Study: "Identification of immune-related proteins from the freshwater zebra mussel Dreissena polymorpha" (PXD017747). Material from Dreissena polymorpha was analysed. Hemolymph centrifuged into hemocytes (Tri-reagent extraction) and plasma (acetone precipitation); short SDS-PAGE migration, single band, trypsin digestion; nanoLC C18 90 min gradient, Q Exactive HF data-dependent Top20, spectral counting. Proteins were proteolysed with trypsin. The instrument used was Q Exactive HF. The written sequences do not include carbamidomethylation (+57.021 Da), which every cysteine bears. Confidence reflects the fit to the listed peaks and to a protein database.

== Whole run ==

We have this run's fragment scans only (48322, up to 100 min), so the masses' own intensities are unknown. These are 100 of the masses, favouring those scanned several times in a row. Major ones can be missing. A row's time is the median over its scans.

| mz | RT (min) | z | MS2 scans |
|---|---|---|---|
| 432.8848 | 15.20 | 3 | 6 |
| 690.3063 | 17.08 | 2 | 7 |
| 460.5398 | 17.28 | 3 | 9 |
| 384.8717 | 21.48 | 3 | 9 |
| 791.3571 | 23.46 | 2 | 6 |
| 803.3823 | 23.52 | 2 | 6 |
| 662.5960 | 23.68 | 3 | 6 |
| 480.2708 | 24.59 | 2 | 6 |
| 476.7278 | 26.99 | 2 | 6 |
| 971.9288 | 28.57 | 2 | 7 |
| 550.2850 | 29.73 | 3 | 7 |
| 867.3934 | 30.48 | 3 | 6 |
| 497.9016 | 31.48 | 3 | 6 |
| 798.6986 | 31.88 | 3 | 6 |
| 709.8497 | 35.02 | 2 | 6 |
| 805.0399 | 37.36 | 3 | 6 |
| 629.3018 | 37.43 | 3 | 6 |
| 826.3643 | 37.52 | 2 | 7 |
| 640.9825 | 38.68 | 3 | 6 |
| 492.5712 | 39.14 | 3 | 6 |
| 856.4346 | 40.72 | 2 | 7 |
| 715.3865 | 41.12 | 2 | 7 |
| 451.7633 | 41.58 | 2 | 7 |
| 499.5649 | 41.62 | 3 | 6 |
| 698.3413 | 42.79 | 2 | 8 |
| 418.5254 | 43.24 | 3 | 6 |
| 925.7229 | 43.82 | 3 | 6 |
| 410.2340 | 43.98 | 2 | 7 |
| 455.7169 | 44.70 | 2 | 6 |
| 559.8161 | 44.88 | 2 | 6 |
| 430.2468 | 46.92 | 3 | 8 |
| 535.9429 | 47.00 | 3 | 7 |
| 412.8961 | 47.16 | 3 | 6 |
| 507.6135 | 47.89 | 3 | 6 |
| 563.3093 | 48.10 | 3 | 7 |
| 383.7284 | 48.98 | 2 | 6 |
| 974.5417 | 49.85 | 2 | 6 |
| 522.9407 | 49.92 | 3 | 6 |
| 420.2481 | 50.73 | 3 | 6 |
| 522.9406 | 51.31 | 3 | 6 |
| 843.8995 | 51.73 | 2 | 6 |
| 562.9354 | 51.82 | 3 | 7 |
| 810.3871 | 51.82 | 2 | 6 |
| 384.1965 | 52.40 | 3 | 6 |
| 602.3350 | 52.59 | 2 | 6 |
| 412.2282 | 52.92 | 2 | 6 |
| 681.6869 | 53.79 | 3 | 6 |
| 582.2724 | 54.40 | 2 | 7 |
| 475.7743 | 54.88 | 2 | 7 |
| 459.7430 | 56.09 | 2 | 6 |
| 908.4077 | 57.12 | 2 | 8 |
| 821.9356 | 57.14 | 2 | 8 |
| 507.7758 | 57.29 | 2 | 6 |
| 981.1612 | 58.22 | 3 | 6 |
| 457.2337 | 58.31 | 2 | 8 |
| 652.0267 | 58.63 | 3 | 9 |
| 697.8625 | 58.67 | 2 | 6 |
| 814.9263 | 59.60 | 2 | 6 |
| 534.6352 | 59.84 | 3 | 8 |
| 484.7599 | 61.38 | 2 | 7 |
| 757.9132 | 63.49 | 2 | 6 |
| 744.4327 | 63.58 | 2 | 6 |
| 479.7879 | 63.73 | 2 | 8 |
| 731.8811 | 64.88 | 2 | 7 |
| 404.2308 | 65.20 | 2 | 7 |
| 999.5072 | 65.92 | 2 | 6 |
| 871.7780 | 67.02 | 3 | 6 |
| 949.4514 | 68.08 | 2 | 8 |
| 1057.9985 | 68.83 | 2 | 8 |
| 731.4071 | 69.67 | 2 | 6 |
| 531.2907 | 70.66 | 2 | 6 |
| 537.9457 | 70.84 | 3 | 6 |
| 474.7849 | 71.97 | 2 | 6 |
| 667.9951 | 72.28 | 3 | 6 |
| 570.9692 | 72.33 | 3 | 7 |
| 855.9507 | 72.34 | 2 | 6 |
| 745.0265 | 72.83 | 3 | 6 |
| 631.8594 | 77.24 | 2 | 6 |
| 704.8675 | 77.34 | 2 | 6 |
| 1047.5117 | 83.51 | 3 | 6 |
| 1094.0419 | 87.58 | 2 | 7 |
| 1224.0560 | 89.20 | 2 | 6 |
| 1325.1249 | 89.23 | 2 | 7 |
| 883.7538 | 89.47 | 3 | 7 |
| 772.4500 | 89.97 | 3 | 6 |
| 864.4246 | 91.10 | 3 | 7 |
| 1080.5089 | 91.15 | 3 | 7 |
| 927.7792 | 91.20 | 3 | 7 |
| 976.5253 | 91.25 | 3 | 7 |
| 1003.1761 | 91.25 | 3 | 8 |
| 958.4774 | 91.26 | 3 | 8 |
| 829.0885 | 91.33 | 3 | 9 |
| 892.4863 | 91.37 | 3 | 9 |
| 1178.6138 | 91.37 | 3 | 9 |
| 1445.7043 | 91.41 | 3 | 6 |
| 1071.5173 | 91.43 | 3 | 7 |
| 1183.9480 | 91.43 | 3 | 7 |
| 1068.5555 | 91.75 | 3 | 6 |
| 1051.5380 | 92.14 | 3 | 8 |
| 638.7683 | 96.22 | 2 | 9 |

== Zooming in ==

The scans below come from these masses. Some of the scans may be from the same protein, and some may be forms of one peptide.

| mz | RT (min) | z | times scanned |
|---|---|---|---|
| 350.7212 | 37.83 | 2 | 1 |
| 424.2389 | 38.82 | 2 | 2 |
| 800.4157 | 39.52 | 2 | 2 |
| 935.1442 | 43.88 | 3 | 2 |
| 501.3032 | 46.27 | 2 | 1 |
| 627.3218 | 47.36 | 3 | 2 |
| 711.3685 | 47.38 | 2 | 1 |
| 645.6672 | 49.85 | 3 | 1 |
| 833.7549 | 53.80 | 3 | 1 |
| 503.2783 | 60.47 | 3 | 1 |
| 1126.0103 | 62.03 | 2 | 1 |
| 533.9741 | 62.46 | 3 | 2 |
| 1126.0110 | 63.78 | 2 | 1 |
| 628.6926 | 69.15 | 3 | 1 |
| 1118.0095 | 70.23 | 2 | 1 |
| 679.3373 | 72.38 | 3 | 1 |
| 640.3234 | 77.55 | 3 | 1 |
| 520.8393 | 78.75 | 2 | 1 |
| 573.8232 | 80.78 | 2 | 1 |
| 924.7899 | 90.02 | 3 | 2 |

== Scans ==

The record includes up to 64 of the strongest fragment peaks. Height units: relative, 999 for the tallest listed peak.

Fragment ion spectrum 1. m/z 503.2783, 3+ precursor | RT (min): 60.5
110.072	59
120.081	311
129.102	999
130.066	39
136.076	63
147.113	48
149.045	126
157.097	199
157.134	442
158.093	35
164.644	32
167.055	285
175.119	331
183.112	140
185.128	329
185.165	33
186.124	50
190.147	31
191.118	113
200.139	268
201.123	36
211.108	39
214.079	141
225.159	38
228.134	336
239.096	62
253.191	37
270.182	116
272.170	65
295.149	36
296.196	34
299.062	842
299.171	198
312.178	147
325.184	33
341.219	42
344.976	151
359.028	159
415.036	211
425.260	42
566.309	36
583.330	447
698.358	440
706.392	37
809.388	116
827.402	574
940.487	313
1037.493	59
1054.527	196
Candidate peptides:
#1 GVIALNLEDGTIHR - very high, 99%
Explained peaks:
110.07 → imm H
129.10 → a2+
157.10 → b2+
157.13 → int IA-CO
158.09 → y1-NH3+
175.12 → y1+
185.13 → int IA
200.14 → int LN-CO
228.13 → int LN
270.18 → b3+
295.15 → y2-NH3+
299.17 → int ALN
312.18 → y2+
341.22 → b4+
425.26 → y3+
566.31 → y5-NH3+
583.33 → y5+
698.36 → y6+
809.39 → y7-H2O+
827.40 → y7+
940.49 → y8+
1037.49 → y9-NH3+
1054.53 → y9+

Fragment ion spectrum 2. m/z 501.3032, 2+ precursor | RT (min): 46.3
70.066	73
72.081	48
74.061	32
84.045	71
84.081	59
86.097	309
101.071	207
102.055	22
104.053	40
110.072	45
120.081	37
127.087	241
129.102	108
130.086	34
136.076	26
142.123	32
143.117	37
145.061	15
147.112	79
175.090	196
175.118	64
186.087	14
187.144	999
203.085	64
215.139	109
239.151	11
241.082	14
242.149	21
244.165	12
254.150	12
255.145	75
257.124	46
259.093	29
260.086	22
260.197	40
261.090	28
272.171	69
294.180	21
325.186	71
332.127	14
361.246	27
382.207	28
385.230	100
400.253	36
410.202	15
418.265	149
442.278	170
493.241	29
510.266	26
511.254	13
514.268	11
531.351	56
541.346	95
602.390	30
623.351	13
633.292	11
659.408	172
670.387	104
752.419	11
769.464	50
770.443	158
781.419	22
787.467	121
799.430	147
Candidate peptides:
#1 TIQGAIGTLK - very high, 99%
Explained peaks:
74.06 → a1+
84.05 → imm Q-NH3
84.08 → imm K-NH3
86.10 → imm L/I
101.07 → imm Q
129.10 → y1-H2O+
130.09 → y1-NH3+
147.11 → y1+
186.09 → int QG
187.14 → a2+
215.14 → b2+
242.15 → int IQ
257.12 → int QGA
260.20 → y2+
325.19 → b3-H2O+
361.25 → y3+
382.21 → b4-H2O+
385.23 → y8-H2O++
400.25 → y4-H2O+
418.27 → y4+
531.35 → y5+
602.39 → y6+
623.35 → b7-H2O+
659.41 → y7+
769.46 → y8-H2O+
770.44 → y8-NH3+
787.47 → y8+
Looks chimeric with: AMEEVGLPR [z=2] - y1+ 175.12, b2+ 203.09, y2+ 272.17, b3+ 332.13, y4+ 442.28, y5+ 541.35, y6+ 670.39, y7+ 799.43

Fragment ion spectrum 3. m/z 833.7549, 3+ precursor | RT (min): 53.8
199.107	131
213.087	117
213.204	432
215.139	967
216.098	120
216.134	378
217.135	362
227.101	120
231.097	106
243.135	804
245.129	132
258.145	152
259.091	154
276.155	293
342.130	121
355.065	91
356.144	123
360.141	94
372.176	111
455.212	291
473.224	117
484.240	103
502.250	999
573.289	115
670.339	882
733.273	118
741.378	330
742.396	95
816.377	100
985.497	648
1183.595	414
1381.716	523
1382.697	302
Candidate peptides:
#1 IEETLTSESKPTPTPFAPAPEEK - very high, 99%
Explained peaks:
199.11 → int PT
213.09 → int ET-H2O
215.14 → a2+
216.13 → int SK
217.14 → int PF-CO
227.10 → int PE
231.10 → int ET
243.14 → b2+
245.13 → int PF
258.15 → y2-H2O+
259.09 → int EE
276.16 → y2+
342.13 → int EET-H2O
356.14 → int PEE
360.14 → int EET
372.18 → b3+
455.21 → b4-H2O+
473.22 → b4+
484.24 → y4-H2O+
502.25 → y4+
573.29 → y5+
670.34 → y6+
741.38 → y7+
985.50 → y9+
1183.60 → y11+

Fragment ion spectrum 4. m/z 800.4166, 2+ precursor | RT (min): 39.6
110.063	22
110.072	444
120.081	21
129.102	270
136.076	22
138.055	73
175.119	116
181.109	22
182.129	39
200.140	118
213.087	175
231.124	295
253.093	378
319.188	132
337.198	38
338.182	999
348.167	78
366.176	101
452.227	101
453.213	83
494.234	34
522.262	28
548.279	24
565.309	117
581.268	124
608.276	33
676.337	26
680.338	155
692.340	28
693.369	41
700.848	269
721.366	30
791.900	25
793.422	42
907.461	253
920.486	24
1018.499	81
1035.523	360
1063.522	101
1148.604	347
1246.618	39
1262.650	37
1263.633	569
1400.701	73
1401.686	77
Candidate peptides:
#1 GRPPPGMAGVDIYNR - low, 45%
#2 another sequence or form - low, 55%
Explained peaks:
136.08 → imm Y
175.12 → y1+
452.23 → y3+
548.28 → y4-NH3+
565.31 → y4+
676.34 → b7-NH3+
680.34 → y5+
791.90 → prec-NH3++
907.46 → y8+
920.49 → b10+
1035.52 → b11+
1148.60 → b12+

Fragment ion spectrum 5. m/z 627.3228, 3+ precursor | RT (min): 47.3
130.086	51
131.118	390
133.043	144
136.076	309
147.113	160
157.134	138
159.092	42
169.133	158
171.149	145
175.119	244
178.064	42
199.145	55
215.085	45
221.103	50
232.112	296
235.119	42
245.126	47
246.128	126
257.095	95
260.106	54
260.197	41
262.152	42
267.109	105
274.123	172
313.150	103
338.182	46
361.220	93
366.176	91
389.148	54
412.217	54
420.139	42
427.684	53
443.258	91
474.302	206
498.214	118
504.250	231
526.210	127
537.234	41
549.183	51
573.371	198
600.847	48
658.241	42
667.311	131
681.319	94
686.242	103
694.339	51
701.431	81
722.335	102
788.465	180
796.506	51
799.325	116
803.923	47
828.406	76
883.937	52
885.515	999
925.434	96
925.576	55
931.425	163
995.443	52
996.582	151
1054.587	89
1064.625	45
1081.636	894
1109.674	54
Candidate peptides:
#1 LCCVEHPVPSQVIVSR - very high, 99%
Explained peaks:
133.04 → imm C(cam)
175.12 → y1+
232.11 → int CV-CO
235.12 → int HP
245.13 → y2-NH3+
246.13 → a2+
260.11 → int CV
262.15 → y2+
267.11 → int EH
274.12 → b2+
313.15 → int PSQ
361.22 → y3+
366.18 → int VEH
389.15 → int CVE
412.22 → int VPSQ
420.14 → int CCV
443.26 → y8++
474.30 → y4+
526.21 → int CVEH
549.18 → int CCVE
573.37 → y5+
600.85 → y11-H2O++
701.43 → y6+
788.47 → y7+
799.33 → b6+
803.92 → y14++
883.94 → y15++
885.52 → y8+
995.44 → b8+
1081.64 → y10+

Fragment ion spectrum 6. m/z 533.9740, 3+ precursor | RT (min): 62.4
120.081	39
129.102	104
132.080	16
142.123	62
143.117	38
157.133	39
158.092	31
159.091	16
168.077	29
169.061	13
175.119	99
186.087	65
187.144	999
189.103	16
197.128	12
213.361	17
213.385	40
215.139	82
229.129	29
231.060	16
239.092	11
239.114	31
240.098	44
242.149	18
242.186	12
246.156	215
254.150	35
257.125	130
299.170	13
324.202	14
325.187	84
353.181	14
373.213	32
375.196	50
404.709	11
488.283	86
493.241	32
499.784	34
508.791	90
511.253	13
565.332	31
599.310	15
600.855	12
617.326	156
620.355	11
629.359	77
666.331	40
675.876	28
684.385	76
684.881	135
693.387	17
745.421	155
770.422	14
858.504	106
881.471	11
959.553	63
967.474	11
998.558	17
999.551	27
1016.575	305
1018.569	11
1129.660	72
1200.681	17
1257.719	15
Candidate peptides: unknown

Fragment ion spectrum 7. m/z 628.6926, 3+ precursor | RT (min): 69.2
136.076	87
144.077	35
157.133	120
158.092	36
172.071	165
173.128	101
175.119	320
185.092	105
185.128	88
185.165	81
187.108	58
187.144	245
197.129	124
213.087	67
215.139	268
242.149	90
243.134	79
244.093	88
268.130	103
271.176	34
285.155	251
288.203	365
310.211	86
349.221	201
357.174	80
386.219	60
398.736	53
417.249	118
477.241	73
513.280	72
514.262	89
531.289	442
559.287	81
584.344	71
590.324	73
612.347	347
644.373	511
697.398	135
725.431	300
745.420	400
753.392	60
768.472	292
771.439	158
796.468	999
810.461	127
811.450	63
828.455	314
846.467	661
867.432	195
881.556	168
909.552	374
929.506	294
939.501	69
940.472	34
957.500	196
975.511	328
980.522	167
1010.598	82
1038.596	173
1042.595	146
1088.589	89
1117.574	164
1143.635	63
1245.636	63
Candidate peptides:
#1 VLRNELALETTLNEIR - very high, 99%
Explained peaks:
157.13 → int LA-CO
158.09 → y1-NH3+
175.12 → y1+
185.13 → int LA
185.17 → a2+
243.13 → int EL
244.09 → int NE
271.18 → y2-NH3+
288.20 → y2+
357.17 → int NEL
398.74 → b7++
417.25 → y3+
513.28 → y4-H2O+
514.26 → y4-NH3+
531.29 → y4+
612.35 → b5+
644.37 → y5+
725.43 → b6+
745.42 → y6+
768.47 → a7+
796.47 → b7+
828.46 → y7-H2O+
846.47 → y7+
881.56 → a8+
909.55 → b8+
957.50 → y8-H2O+
975.51 → y8+
1010.60 → a9+
1038.60 → b9+
1088.59 → y9+
Looks chimeric with: ITLTGPESIIGR [z=2] - b2+ 215.14, y7+ 771.44, y9+ 929.51, y10+ 1042.60, y11+ 1143.64

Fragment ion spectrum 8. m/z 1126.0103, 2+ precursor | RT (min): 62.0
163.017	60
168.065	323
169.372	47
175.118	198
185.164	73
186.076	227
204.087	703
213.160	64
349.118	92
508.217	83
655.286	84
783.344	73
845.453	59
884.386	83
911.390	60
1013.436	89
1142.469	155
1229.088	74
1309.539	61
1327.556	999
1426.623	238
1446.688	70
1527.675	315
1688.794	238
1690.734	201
Candidate peptides:
#1 VISNM[Oxidation]YTVGQEETQFSMDR - high, 90%
Explained peaks:
175.12 → y1+
185.16 → a2+
213.16 → b2+
349.12 → int SNM[Oxidation]
508.22 → y4+
655.29 → y5+
783.34 → y6+
884.39 → y7+
1013.44 → y8+
1142.47 → y9+
1309.54 → y11-H2O+
1327.56 → y11+
1426.62 → y12+
1527.68 → y13+
1690.73 → y14+

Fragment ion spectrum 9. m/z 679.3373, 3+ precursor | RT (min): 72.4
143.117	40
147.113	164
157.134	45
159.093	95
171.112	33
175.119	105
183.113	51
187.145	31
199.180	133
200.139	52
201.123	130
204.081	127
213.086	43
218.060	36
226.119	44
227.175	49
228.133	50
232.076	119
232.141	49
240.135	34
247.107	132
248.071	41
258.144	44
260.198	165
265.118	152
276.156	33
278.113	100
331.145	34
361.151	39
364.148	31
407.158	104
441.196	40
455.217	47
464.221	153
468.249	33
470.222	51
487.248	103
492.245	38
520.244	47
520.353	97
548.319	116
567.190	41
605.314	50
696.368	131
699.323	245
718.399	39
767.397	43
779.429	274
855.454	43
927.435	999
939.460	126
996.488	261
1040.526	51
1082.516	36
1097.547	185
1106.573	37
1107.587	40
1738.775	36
Candidate peptides:
#1 CAVRPDLDLGCGSDFIIK - very high, 99%
Explained peaks:
143.12 → int AV-CO
147.11 → y1+
171.11 → int AV
187.15 → y3++
199.18 → int II-CO
204.08 → a2+
213.09 → int PD
218.06 → int GC
227.18 → int II
232.08 → b2+
260.20 → y2+
331.15 → b3+
407.16 → int GSDF
441.20 → int PDLD
455.22 → b8-H2O++
464.22 → b8++
470.22 → b4-NH3+
487.25 → b4+
520.35 → y4+
699.32 → b6+
779.43 → y7+
927.44 → b8+
939.46 → y8+
996.49 → y9+
1040.53 → b9+
1097.55 → b10+

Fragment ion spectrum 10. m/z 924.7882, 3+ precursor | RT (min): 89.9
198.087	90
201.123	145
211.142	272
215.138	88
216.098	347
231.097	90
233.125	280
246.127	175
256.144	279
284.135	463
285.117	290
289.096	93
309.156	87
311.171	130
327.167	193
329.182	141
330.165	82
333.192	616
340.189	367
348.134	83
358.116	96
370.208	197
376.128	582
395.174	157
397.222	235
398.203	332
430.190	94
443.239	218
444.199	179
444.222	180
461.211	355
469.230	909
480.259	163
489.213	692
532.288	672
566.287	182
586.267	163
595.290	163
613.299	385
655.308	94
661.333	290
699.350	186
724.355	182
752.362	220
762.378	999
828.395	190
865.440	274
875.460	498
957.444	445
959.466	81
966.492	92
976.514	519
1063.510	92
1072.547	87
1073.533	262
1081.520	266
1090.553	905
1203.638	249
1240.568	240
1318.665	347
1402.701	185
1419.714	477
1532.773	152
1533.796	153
Candidate peptides:
#1 SGACLPIEEPWLTDINTLTEAQWK - very high, 99%
Explained peaks:
198.09 → b3-H2O+
211.14 → int LP
215.14 → int LT
216.10 → b3+
231.10 → int TE
289.10 → int GAC
311.17 → int INT-H2O
329.18 → int INT
330.17 → int LTD
333.19 → y2+
340.19 → int PIE
348.13 → a4+
358.12 → b4-H2O+
376.13 → b4+
397.22 → int PWL
430.19 → int TEAQ
443.24 → y3-H2O+
444.22 → y3-NH3+
469.23 → int PIEE
489.21 → b5+
532.29 → y4+
566.29 → int PIEEP
586.27 → b6+
613.30 → int PWLTD
661.33 → y5+
699.35 → b7+
752.36 → int PIEEPW
762.38 → y6+
828.40 → b8+
875.46 → y7+
957.44 → b9+
976.51 → y8+
1072.55 → y9-H2O+
1073.53 → y9-NH3+
1090.55 → y9+
1203.64 → y10+
1240.57 → b11+
1318.67 → y11+
1419.71 → y12+

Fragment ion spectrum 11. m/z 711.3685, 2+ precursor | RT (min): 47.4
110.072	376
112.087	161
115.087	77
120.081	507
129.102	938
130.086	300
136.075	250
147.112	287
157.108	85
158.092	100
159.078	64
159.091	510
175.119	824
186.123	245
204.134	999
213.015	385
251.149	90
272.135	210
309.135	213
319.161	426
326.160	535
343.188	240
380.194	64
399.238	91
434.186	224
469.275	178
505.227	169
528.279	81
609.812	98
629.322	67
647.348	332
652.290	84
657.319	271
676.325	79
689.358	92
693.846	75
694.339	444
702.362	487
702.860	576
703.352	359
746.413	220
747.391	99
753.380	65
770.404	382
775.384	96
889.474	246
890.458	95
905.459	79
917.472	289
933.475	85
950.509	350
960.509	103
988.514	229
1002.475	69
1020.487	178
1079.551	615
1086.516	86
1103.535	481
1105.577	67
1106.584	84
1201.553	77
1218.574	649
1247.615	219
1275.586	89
Candidate peptides:
#1 WREGFVGTSLNR - very high, 99%
Explained peaks:
112.09 → imm R-NH3
120.08 → imm F
157.11 → y1-H2O+
158.09 → y1-NH3+
159.09 → imm W
175.12 → y1+
272.14 → y2-NH3+
326.16 → b2-NH3+
343.19 → b2+
609.81 → y11-NH3++
647.35 → y6+
676.33 → b5+
702.36 → prec-H2O++
702.86 → prec-NH3++
746.41 → y7+
747.39 → a6+
775.38 → b6+
905.46 → a8+
933.48 → b8+
950.51 → y9+
1002.48 → b9-H2O+
1020.49 → b9+
1079.55 → y10+
1247.62 → b11+
Looks chimeric with: RIEEELFADDGK [z=2] - y1+ 147.11, y2+ 204.13, y3+ 319.16, b3+ 399.24, y4+ 434.19, y5+ 505.23, b4+ 528.28, y6+ 652.29, b5+ 657.32, b6+ 770.40, b7+ 917.47, b8+ 988.51, b9+ 1103.54, b11+ 1275.59

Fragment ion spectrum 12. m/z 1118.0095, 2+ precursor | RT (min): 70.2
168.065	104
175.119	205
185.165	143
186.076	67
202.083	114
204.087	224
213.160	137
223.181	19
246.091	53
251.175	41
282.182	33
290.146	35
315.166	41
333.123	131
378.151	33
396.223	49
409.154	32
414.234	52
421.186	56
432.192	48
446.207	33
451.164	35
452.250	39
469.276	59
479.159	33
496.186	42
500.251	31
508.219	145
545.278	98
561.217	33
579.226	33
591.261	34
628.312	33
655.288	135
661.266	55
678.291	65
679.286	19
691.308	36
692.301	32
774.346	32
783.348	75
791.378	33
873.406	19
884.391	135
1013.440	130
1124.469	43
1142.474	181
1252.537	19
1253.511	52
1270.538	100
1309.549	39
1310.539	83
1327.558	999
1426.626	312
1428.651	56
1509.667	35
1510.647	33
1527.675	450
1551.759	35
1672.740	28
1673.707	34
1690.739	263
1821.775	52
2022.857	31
Against scan 8, the neutral mass is about 16.00 Da lighter. The peaks in common include that scan's y6+, y7+, y8+, y9+, y11+, y12+, y13+ and y14+.
Candidate peptides:
#1 VISNMYTVGQEETQFSMDR - very high, 99%
Explained peaks:
175.12 → y1+
185.17 → a2+
202.08 → int SN
213.16 → b2+
246.09 → int NM
282.18 → b3-H2O+
290.15 → y2+
315.17 → int ISN
333.12 → int SNM
396.22 → b4-H2O+
409.15 → int NMY
414.23 → b4+
421.19 → y3+
446.21 → int ISNM
496.19 → int SNMY
508.22 → y4+
545.28 → b5+
655.29 → y5+
691.31 → b6-NH3+
783.35 → y6+
791.38 → b7-H2O+
884.39 → y7+
1013.44 → y8+
1124.47 → y9-H2O+
1142.47 → y9+
1252.54 → y10-H2O+
1253.51 → y10-NH3+
1270.54 → y10+
1309.55 → y11-H2O+
1310.54 → y11-NH3+
1327.56 → y11+
1426.63 → y12+
1509.67 → y13-H2O+
1510.65 → y13-NH3+
1527.68 → y13+
1672.74 → y14-H2O+
1673.71 → y14-NH3+
1690.74 → y14+
1821.78 → y15+
2022.86 → y17+

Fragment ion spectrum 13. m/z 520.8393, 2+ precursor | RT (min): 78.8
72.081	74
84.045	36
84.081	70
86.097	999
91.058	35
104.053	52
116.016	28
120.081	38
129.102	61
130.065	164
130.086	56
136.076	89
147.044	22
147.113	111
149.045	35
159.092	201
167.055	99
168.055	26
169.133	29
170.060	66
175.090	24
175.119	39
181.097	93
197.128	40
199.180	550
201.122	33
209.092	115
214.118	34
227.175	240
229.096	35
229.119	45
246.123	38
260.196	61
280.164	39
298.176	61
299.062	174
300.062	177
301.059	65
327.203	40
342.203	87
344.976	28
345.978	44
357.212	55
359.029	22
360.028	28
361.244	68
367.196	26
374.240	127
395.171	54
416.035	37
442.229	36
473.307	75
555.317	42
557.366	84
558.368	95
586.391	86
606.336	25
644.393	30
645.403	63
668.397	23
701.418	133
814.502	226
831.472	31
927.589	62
Candidate peptides:
#1 IILDIVNLK - moderate, 75%
#2 another sequence or form - very low, 25%
Explained peaks:
72.08 → imm V
84.08 → imm K-NH3
86.10 → imm L/I
129.10 → y1-H2O+
130.09 → y1-NH3+
147.11 → y1+
199.18 → a2+
201.12 → int LD-CO
214.12 → int VN
227.18 → b2+
229.12 → int LD
260.20 → y2+
327.20 → int IVN
342.20 → int ILD
357.21 → y3-NH3+
374.24 → y3+
442.23 → int DIVN
473.31 → y4+
586.39 → y5+
701.42 → y6+
814.50 → y7+
927.59 → y8+

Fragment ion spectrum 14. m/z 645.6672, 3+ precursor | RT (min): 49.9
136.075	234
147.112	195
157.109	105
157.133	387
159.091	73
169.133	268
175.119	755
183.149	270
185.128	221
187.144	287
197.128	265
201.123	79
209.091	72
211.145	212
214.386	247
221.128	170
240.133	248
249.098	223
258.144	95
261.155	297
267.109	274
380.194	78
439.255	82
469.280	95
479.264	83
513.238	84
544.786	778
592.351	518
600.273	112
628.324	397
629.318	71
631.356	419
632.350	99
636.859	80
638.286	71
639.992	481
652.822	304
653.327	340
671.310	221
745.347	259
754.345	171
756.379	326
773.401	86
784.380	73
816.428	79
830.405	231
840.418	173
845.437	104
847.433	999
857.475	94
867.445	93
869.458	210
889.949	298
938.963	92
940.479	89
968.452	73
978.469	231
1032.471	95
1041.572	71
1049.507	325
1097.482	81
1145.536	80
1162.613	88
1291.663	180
Candidate peptides:
#1 RVIFDTDMALQANRER - very high, 99%
Explained peaks:
157.11 → y1-H2O+
157.13 → int AL-CO
175.12 → y1+
185.13 → int AL
479.26 → y8++
544.79 → y9++
631.36 → b5+
639.99 → prec-NH3+++
652.82 → y11++
653.33 → y11++ M+1
756.38 → y6-NH3+
773.40 → y6+
830.41 → b7-NH3+
840.42 → y14++
847.43 → b7+
869.46 → y7-NH3+
889.95 → y15++
978.47 → b8+
1032.47 → b9-NH3+
1049.51 → b9+

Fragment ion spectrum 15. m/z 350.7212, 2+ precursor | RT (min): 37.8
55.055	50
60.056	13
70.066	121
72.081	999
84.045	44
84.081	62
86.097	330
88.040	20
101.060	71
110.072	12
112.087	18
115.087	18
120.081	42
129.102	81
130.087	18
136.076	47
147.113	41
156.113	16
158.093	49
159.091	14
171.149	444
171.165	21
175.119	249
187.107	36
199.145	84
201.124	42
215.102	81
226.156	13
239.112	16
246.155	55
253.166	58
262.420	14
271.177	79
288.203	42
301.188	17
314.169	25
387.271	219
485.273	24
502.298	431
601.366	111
Candidate peptides: unassigned

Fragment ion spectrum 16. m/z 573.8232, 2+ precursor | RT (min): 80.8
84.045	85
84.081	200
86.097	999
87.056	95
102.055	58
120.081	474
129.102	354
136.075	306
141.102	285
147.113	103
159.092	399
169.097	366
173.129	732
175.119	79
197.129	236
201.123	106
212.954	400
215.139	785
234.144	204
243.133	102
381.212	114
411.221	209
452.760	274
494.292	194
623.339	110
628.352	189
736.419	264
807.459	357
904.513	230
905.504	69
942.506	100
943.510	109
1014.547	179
Candidate peptides:
#1 ELPALEIFSK - very high, 99%
Explained peaks:
84.05 → imm E-H2O
84.08 → imm K-NH3
86.10 → imm L/I
102.06 → a1+
120.08 → imm F
129.10 → y1-H2O+
141.10 → int PA-CO
147.11 → y1+
169.10 → int PA
215.14 → a2+
234.14 → y2+
243.13 → b2+
381.21 → y3+
411.22 → b4+
452.76 → y8++
494.29 → y4+
623.34 → y5+
736.42 → y6+
807.46 → y7+
904.51 → y8+

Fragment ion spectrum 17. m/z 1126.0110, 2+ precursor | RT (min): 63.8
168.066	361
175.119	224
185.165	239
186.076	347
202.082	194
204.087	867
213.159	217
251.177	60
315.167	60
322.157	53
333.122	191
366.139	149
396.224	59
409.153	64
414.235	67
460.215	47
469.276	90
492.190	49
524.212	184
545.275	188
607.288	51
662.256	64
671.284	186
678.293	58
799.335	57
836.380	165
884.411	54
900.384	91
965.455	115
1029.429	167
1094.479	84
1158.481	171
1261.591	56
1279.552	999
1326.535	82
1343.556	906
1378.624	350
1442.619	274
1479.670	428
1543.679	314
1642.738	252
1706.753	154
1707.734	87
Relative to scan 12, the neutral mass is about 16.00 Da heavier. Shared peaks include scan 12's b2+, b4+, b5+ and y1+. Shifted by that mass: scan 12's y4+ to 524.21, y5+ to 671.28, y6+ to 799.34, y7+ to 900.38, y8+ to 1029.43.
Candidate peptides:
#1 VISNMYTVGQEETQFSM[Oxidation]DR - high, 90%
Explained peaks:
175.12 → y1+
185.17 → a2+
202.08 → int SN
213.16 → b2+
315.17 → int ISN
333.12 → int SNM
396.22 → b4-H2O+
409.15 → int NMY
414.24 → b4+
460.22 → y4-CH4SO+
524.21 → y4+
545.28 → b5+
671.28 → y5+
799.34 → y6+
900.38 → y7+
1029.43 → y8+
1094.48 → y9-CH4SO+
1158.48 → y9+
1279.55 → y11-CH4SO+
1326.54 → y11-NH3+
1343.56 → y11+
1378.62 → y12-CH4SO+
1442.62 → y12+
1479.67 → y13-CH4SO+
1543.68 → y13+
1642.74 → y14-CH4SO+
1706.75 → y14+

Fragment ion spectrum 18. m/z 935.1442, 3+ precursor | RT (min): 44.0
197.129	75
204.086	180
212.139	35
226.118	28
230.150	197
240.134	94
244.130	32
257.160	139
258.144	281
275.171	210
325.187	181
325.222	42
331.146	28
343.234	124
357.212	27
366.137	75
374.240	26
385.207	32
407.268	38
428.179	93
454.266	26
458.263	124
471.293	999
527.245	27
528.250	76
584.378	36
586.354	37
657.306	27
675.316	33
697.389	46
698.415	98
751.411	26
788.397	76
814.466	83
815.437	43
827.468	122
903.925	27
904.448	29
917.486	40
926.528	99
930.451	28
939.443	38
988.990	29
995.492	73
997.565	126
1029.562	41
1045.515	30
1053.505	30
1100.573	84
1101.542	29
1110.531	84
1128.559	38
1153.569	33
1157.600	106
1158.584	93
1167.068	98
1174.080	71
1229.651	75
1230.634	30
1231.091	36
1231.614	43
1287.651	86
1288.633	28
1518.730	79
Candidate peptides:
#1 TKLDKEVSQAESSDKCAVENIPVQK - moderate, 75%
#2 another sequence or form - very low, 25%
Explained peaks:
197.13 → int PV
212.14 → b2-H2O+
230.15 → b2+
244.13 → int DK
257.16 → y2-H2O+
258.14 → y2-NH3+
275.17 → y2+
325.19 → int NIP
325.22 → b3-H2O+
331.15 → int CAV
343.23 → b3+
357.21 → y3-NH3+
374.24 → y3+
454.27 → y4-NH3+
458.26 → b4+
471.29 → y4+
584.38 → y5+
586.35 → b5+
697.39 → b6-H2O+
698.42 → y6+
814.47 → b7+
827.47 → y7+
903.93 → b16++
926.53 → y8+
930.45 → b17-H2O++
939.44 → b17++
988.99 → b18++
995.49 → y18++
997.57 → y9+
1029.56 → b9+
1053.51 → b19++
1110.53 → b20++
1157.60 → y10+
1167.07 → b21++
1229.65 → b11+
1231.09 → y22++
1287.65 → y23++
1518.73 → b14+

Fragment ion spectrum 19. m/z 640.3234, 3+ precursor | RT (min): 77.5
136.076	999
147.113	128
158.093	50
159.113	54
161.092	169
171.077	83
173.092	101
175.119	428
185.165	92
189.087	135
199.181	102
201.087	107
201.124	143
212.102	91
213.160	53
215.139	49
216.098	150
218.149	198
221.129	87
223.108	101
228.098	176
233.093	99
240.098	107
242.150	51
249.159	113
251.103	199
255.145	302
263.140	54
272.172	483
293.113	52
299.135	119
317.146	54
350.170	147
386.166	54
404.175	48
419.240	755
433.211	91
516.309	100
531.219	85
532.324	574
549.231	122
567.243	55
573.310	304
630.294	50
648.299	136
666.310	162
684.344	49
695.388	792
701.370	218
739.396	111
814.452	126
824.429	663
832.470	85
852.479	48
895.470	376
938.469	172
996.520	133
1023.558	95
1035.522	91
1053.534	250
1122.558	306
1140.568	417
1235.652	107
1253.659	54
Candidate peptides:
#1 TSQSYVISGTAEYLFPR - very high, 99%
Explained peaks:
136.08 → imm Y
158.09 → y1-NH3+
161.09 → a2+
171.08 → b2-H2O+
173.09 → int TA
175.12 → y1+
185.17 → int VI-CO
189.09 → b2+
201.09 → int AE
201.12 → int IS
213.16 → int VI
216.10 → int SQ
223.11 → int SY-CO
233.09 → int SY-H2O
251.10 → int SY
255.15 → y2-NH3+
263.14 → int YV
272.17 → y2+
293.11 → int EY
299.14 → b3-H2O+
317.15 → b3+
350.17 → int SYV
386.17 → b4-H2O+
404.18 → b4+
419.24 → y3+
532.32 → y4+
549.23 → b5-H2O+
567.24 → b5+
648.30 → b6-H2O+
666.31 → b6+
695.39 → y5+
824.43 → y6+
895.47 → y7+
996.52 → y8+
1035.52 → y9-H2O+
1053.53 → y9+
1122.56 → y10-H2O+
1140.57 → y10+
1235.65 → y11-H2O+
1253.66 → y11+

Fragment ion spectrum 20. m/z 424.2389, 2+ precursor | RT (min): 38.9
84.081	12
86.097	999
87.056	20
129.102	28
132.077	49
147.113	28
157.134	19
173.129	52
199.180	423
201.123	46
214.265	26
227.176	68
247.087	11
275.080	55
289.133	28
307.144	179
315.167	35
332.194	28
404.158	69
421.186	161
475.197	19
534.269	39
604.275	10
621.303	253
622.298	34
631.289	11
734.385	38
Candidate peptides:
#1 LLSINCK - very high, 99%
Explained peaks:
84.08 → imm K-NH3
86.10 → imm L/I
87.06 → imm N
129.10 → y1-H2O+
147.11 → y1+
173.13 → int LS-CO
199.18 → a2+
201.12 → int LS
227.18 → b2+
247.09 → int NC-CO
275.08 → int NC
289.13 → y2-H2O+
307.14 → y2+
315.17 → int SIN
404.16 → y3-NH3+
421.19 → y3+
475.20 → int SINC
534.27 → y4+
604.28 → y5-NH3+
621.30 → y5+
734.39 → y6+

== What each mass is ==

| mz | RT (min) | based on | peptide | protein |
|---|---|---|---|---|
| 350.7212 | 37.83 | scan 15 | unassigned | - |
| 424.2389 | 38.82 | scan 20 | LLSINCK | Secreted protein (A0A9D4GVC5) |
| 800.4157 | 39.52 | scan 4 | GRPPPGMAGVDIYNR (only a guess) | Piwi (A0A9D4J1P3), if the peptide is right |
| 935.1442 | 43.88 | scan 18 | TKLDKEVSQAESSDKCAVENIPVQK (uncertain) | - |
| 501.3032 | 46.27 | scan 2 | TIQGAIGTLK | Uncharacterized protein (A0A9D4R4L8) |
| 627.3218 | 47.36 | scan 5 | LCCVEHPVPSQVIVSR | Piwi (A0A9D4J1P3) |
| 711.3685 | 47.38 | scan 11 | WREGFVGTSLNR | Secreted protein (A0A9D4GVC5) |
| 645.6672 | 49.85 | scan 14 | RVIFDTDMALQANRER | Uncharacterized protein (A0A9D4MJ36) |
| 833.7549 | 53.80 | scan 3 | IEETLTSESKPTPTPFAPAPEEK | Uncharacterized protein (A0A9D4G9K4) |
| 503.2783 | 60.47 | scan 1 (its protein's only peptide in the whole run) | GVIALNLEDGTIHR | FAD-dependent oxidoreductase 2 FAD-binding domain-containing protein (A0A9D4NIK6) (rests on one peptide) |
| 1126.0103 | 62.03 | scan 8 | VISNM[Oxidation]YTVGQEETQFSMDR | Uncharacterized protein (A0A9D4MJ36) |
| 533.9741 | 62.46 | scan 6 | unassigned | - |
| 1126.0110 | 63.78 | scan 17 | VISNMYTVGQEETQFSM[Oxidation]DR | Uncharacterized protein (A0A9D4MJ36) |
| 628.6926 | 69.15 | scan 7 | VLRNELALETTLNEIR | Uncharacterized protein (A0A9D4FUR4) |
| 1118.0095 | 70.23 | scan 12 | VISNMYTVGQEETQFSMDR | Uncharacterized protein (A0A9D4MJ36) |
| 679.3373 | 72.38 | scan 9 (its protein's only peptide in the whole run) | CAVRPDLDLGCGSDFIIK | NTR domain-containing protein (A0A9D4RZZ2) (rests on one peptide) |
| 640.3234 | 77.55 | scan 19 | TSQSYVISGTAEYLFPR | Uncharacterized protein (A0A9D4MJ36) |
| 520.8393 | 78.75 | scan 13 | IILDIVNLK (uncertain) | - |
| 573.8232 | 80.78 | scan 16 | ELPALEIFSK | Uncharacterized protein (A0A9D4E731) |
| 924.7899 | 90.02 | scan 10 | SGACLPIEEPWLTDINTLTEAQWK | Uncharacterized protein (A0A9D4MJ36) |

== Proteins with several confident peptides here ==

- Scans 8, 10, 12, 14, 17 and 19: 4 peptides of Uncharacterized protein (DPMN_001002, A0A9D4MJ36). These scans cover residues 117-133, 141-164, 166-184 and 232-247 of its 319 residues.
- Scans 11 and 20: 2 peptides of Secreted protein (DPMN_123999, A0A9D4GVC5). These scans cover residues 40-58 of its 144 residues.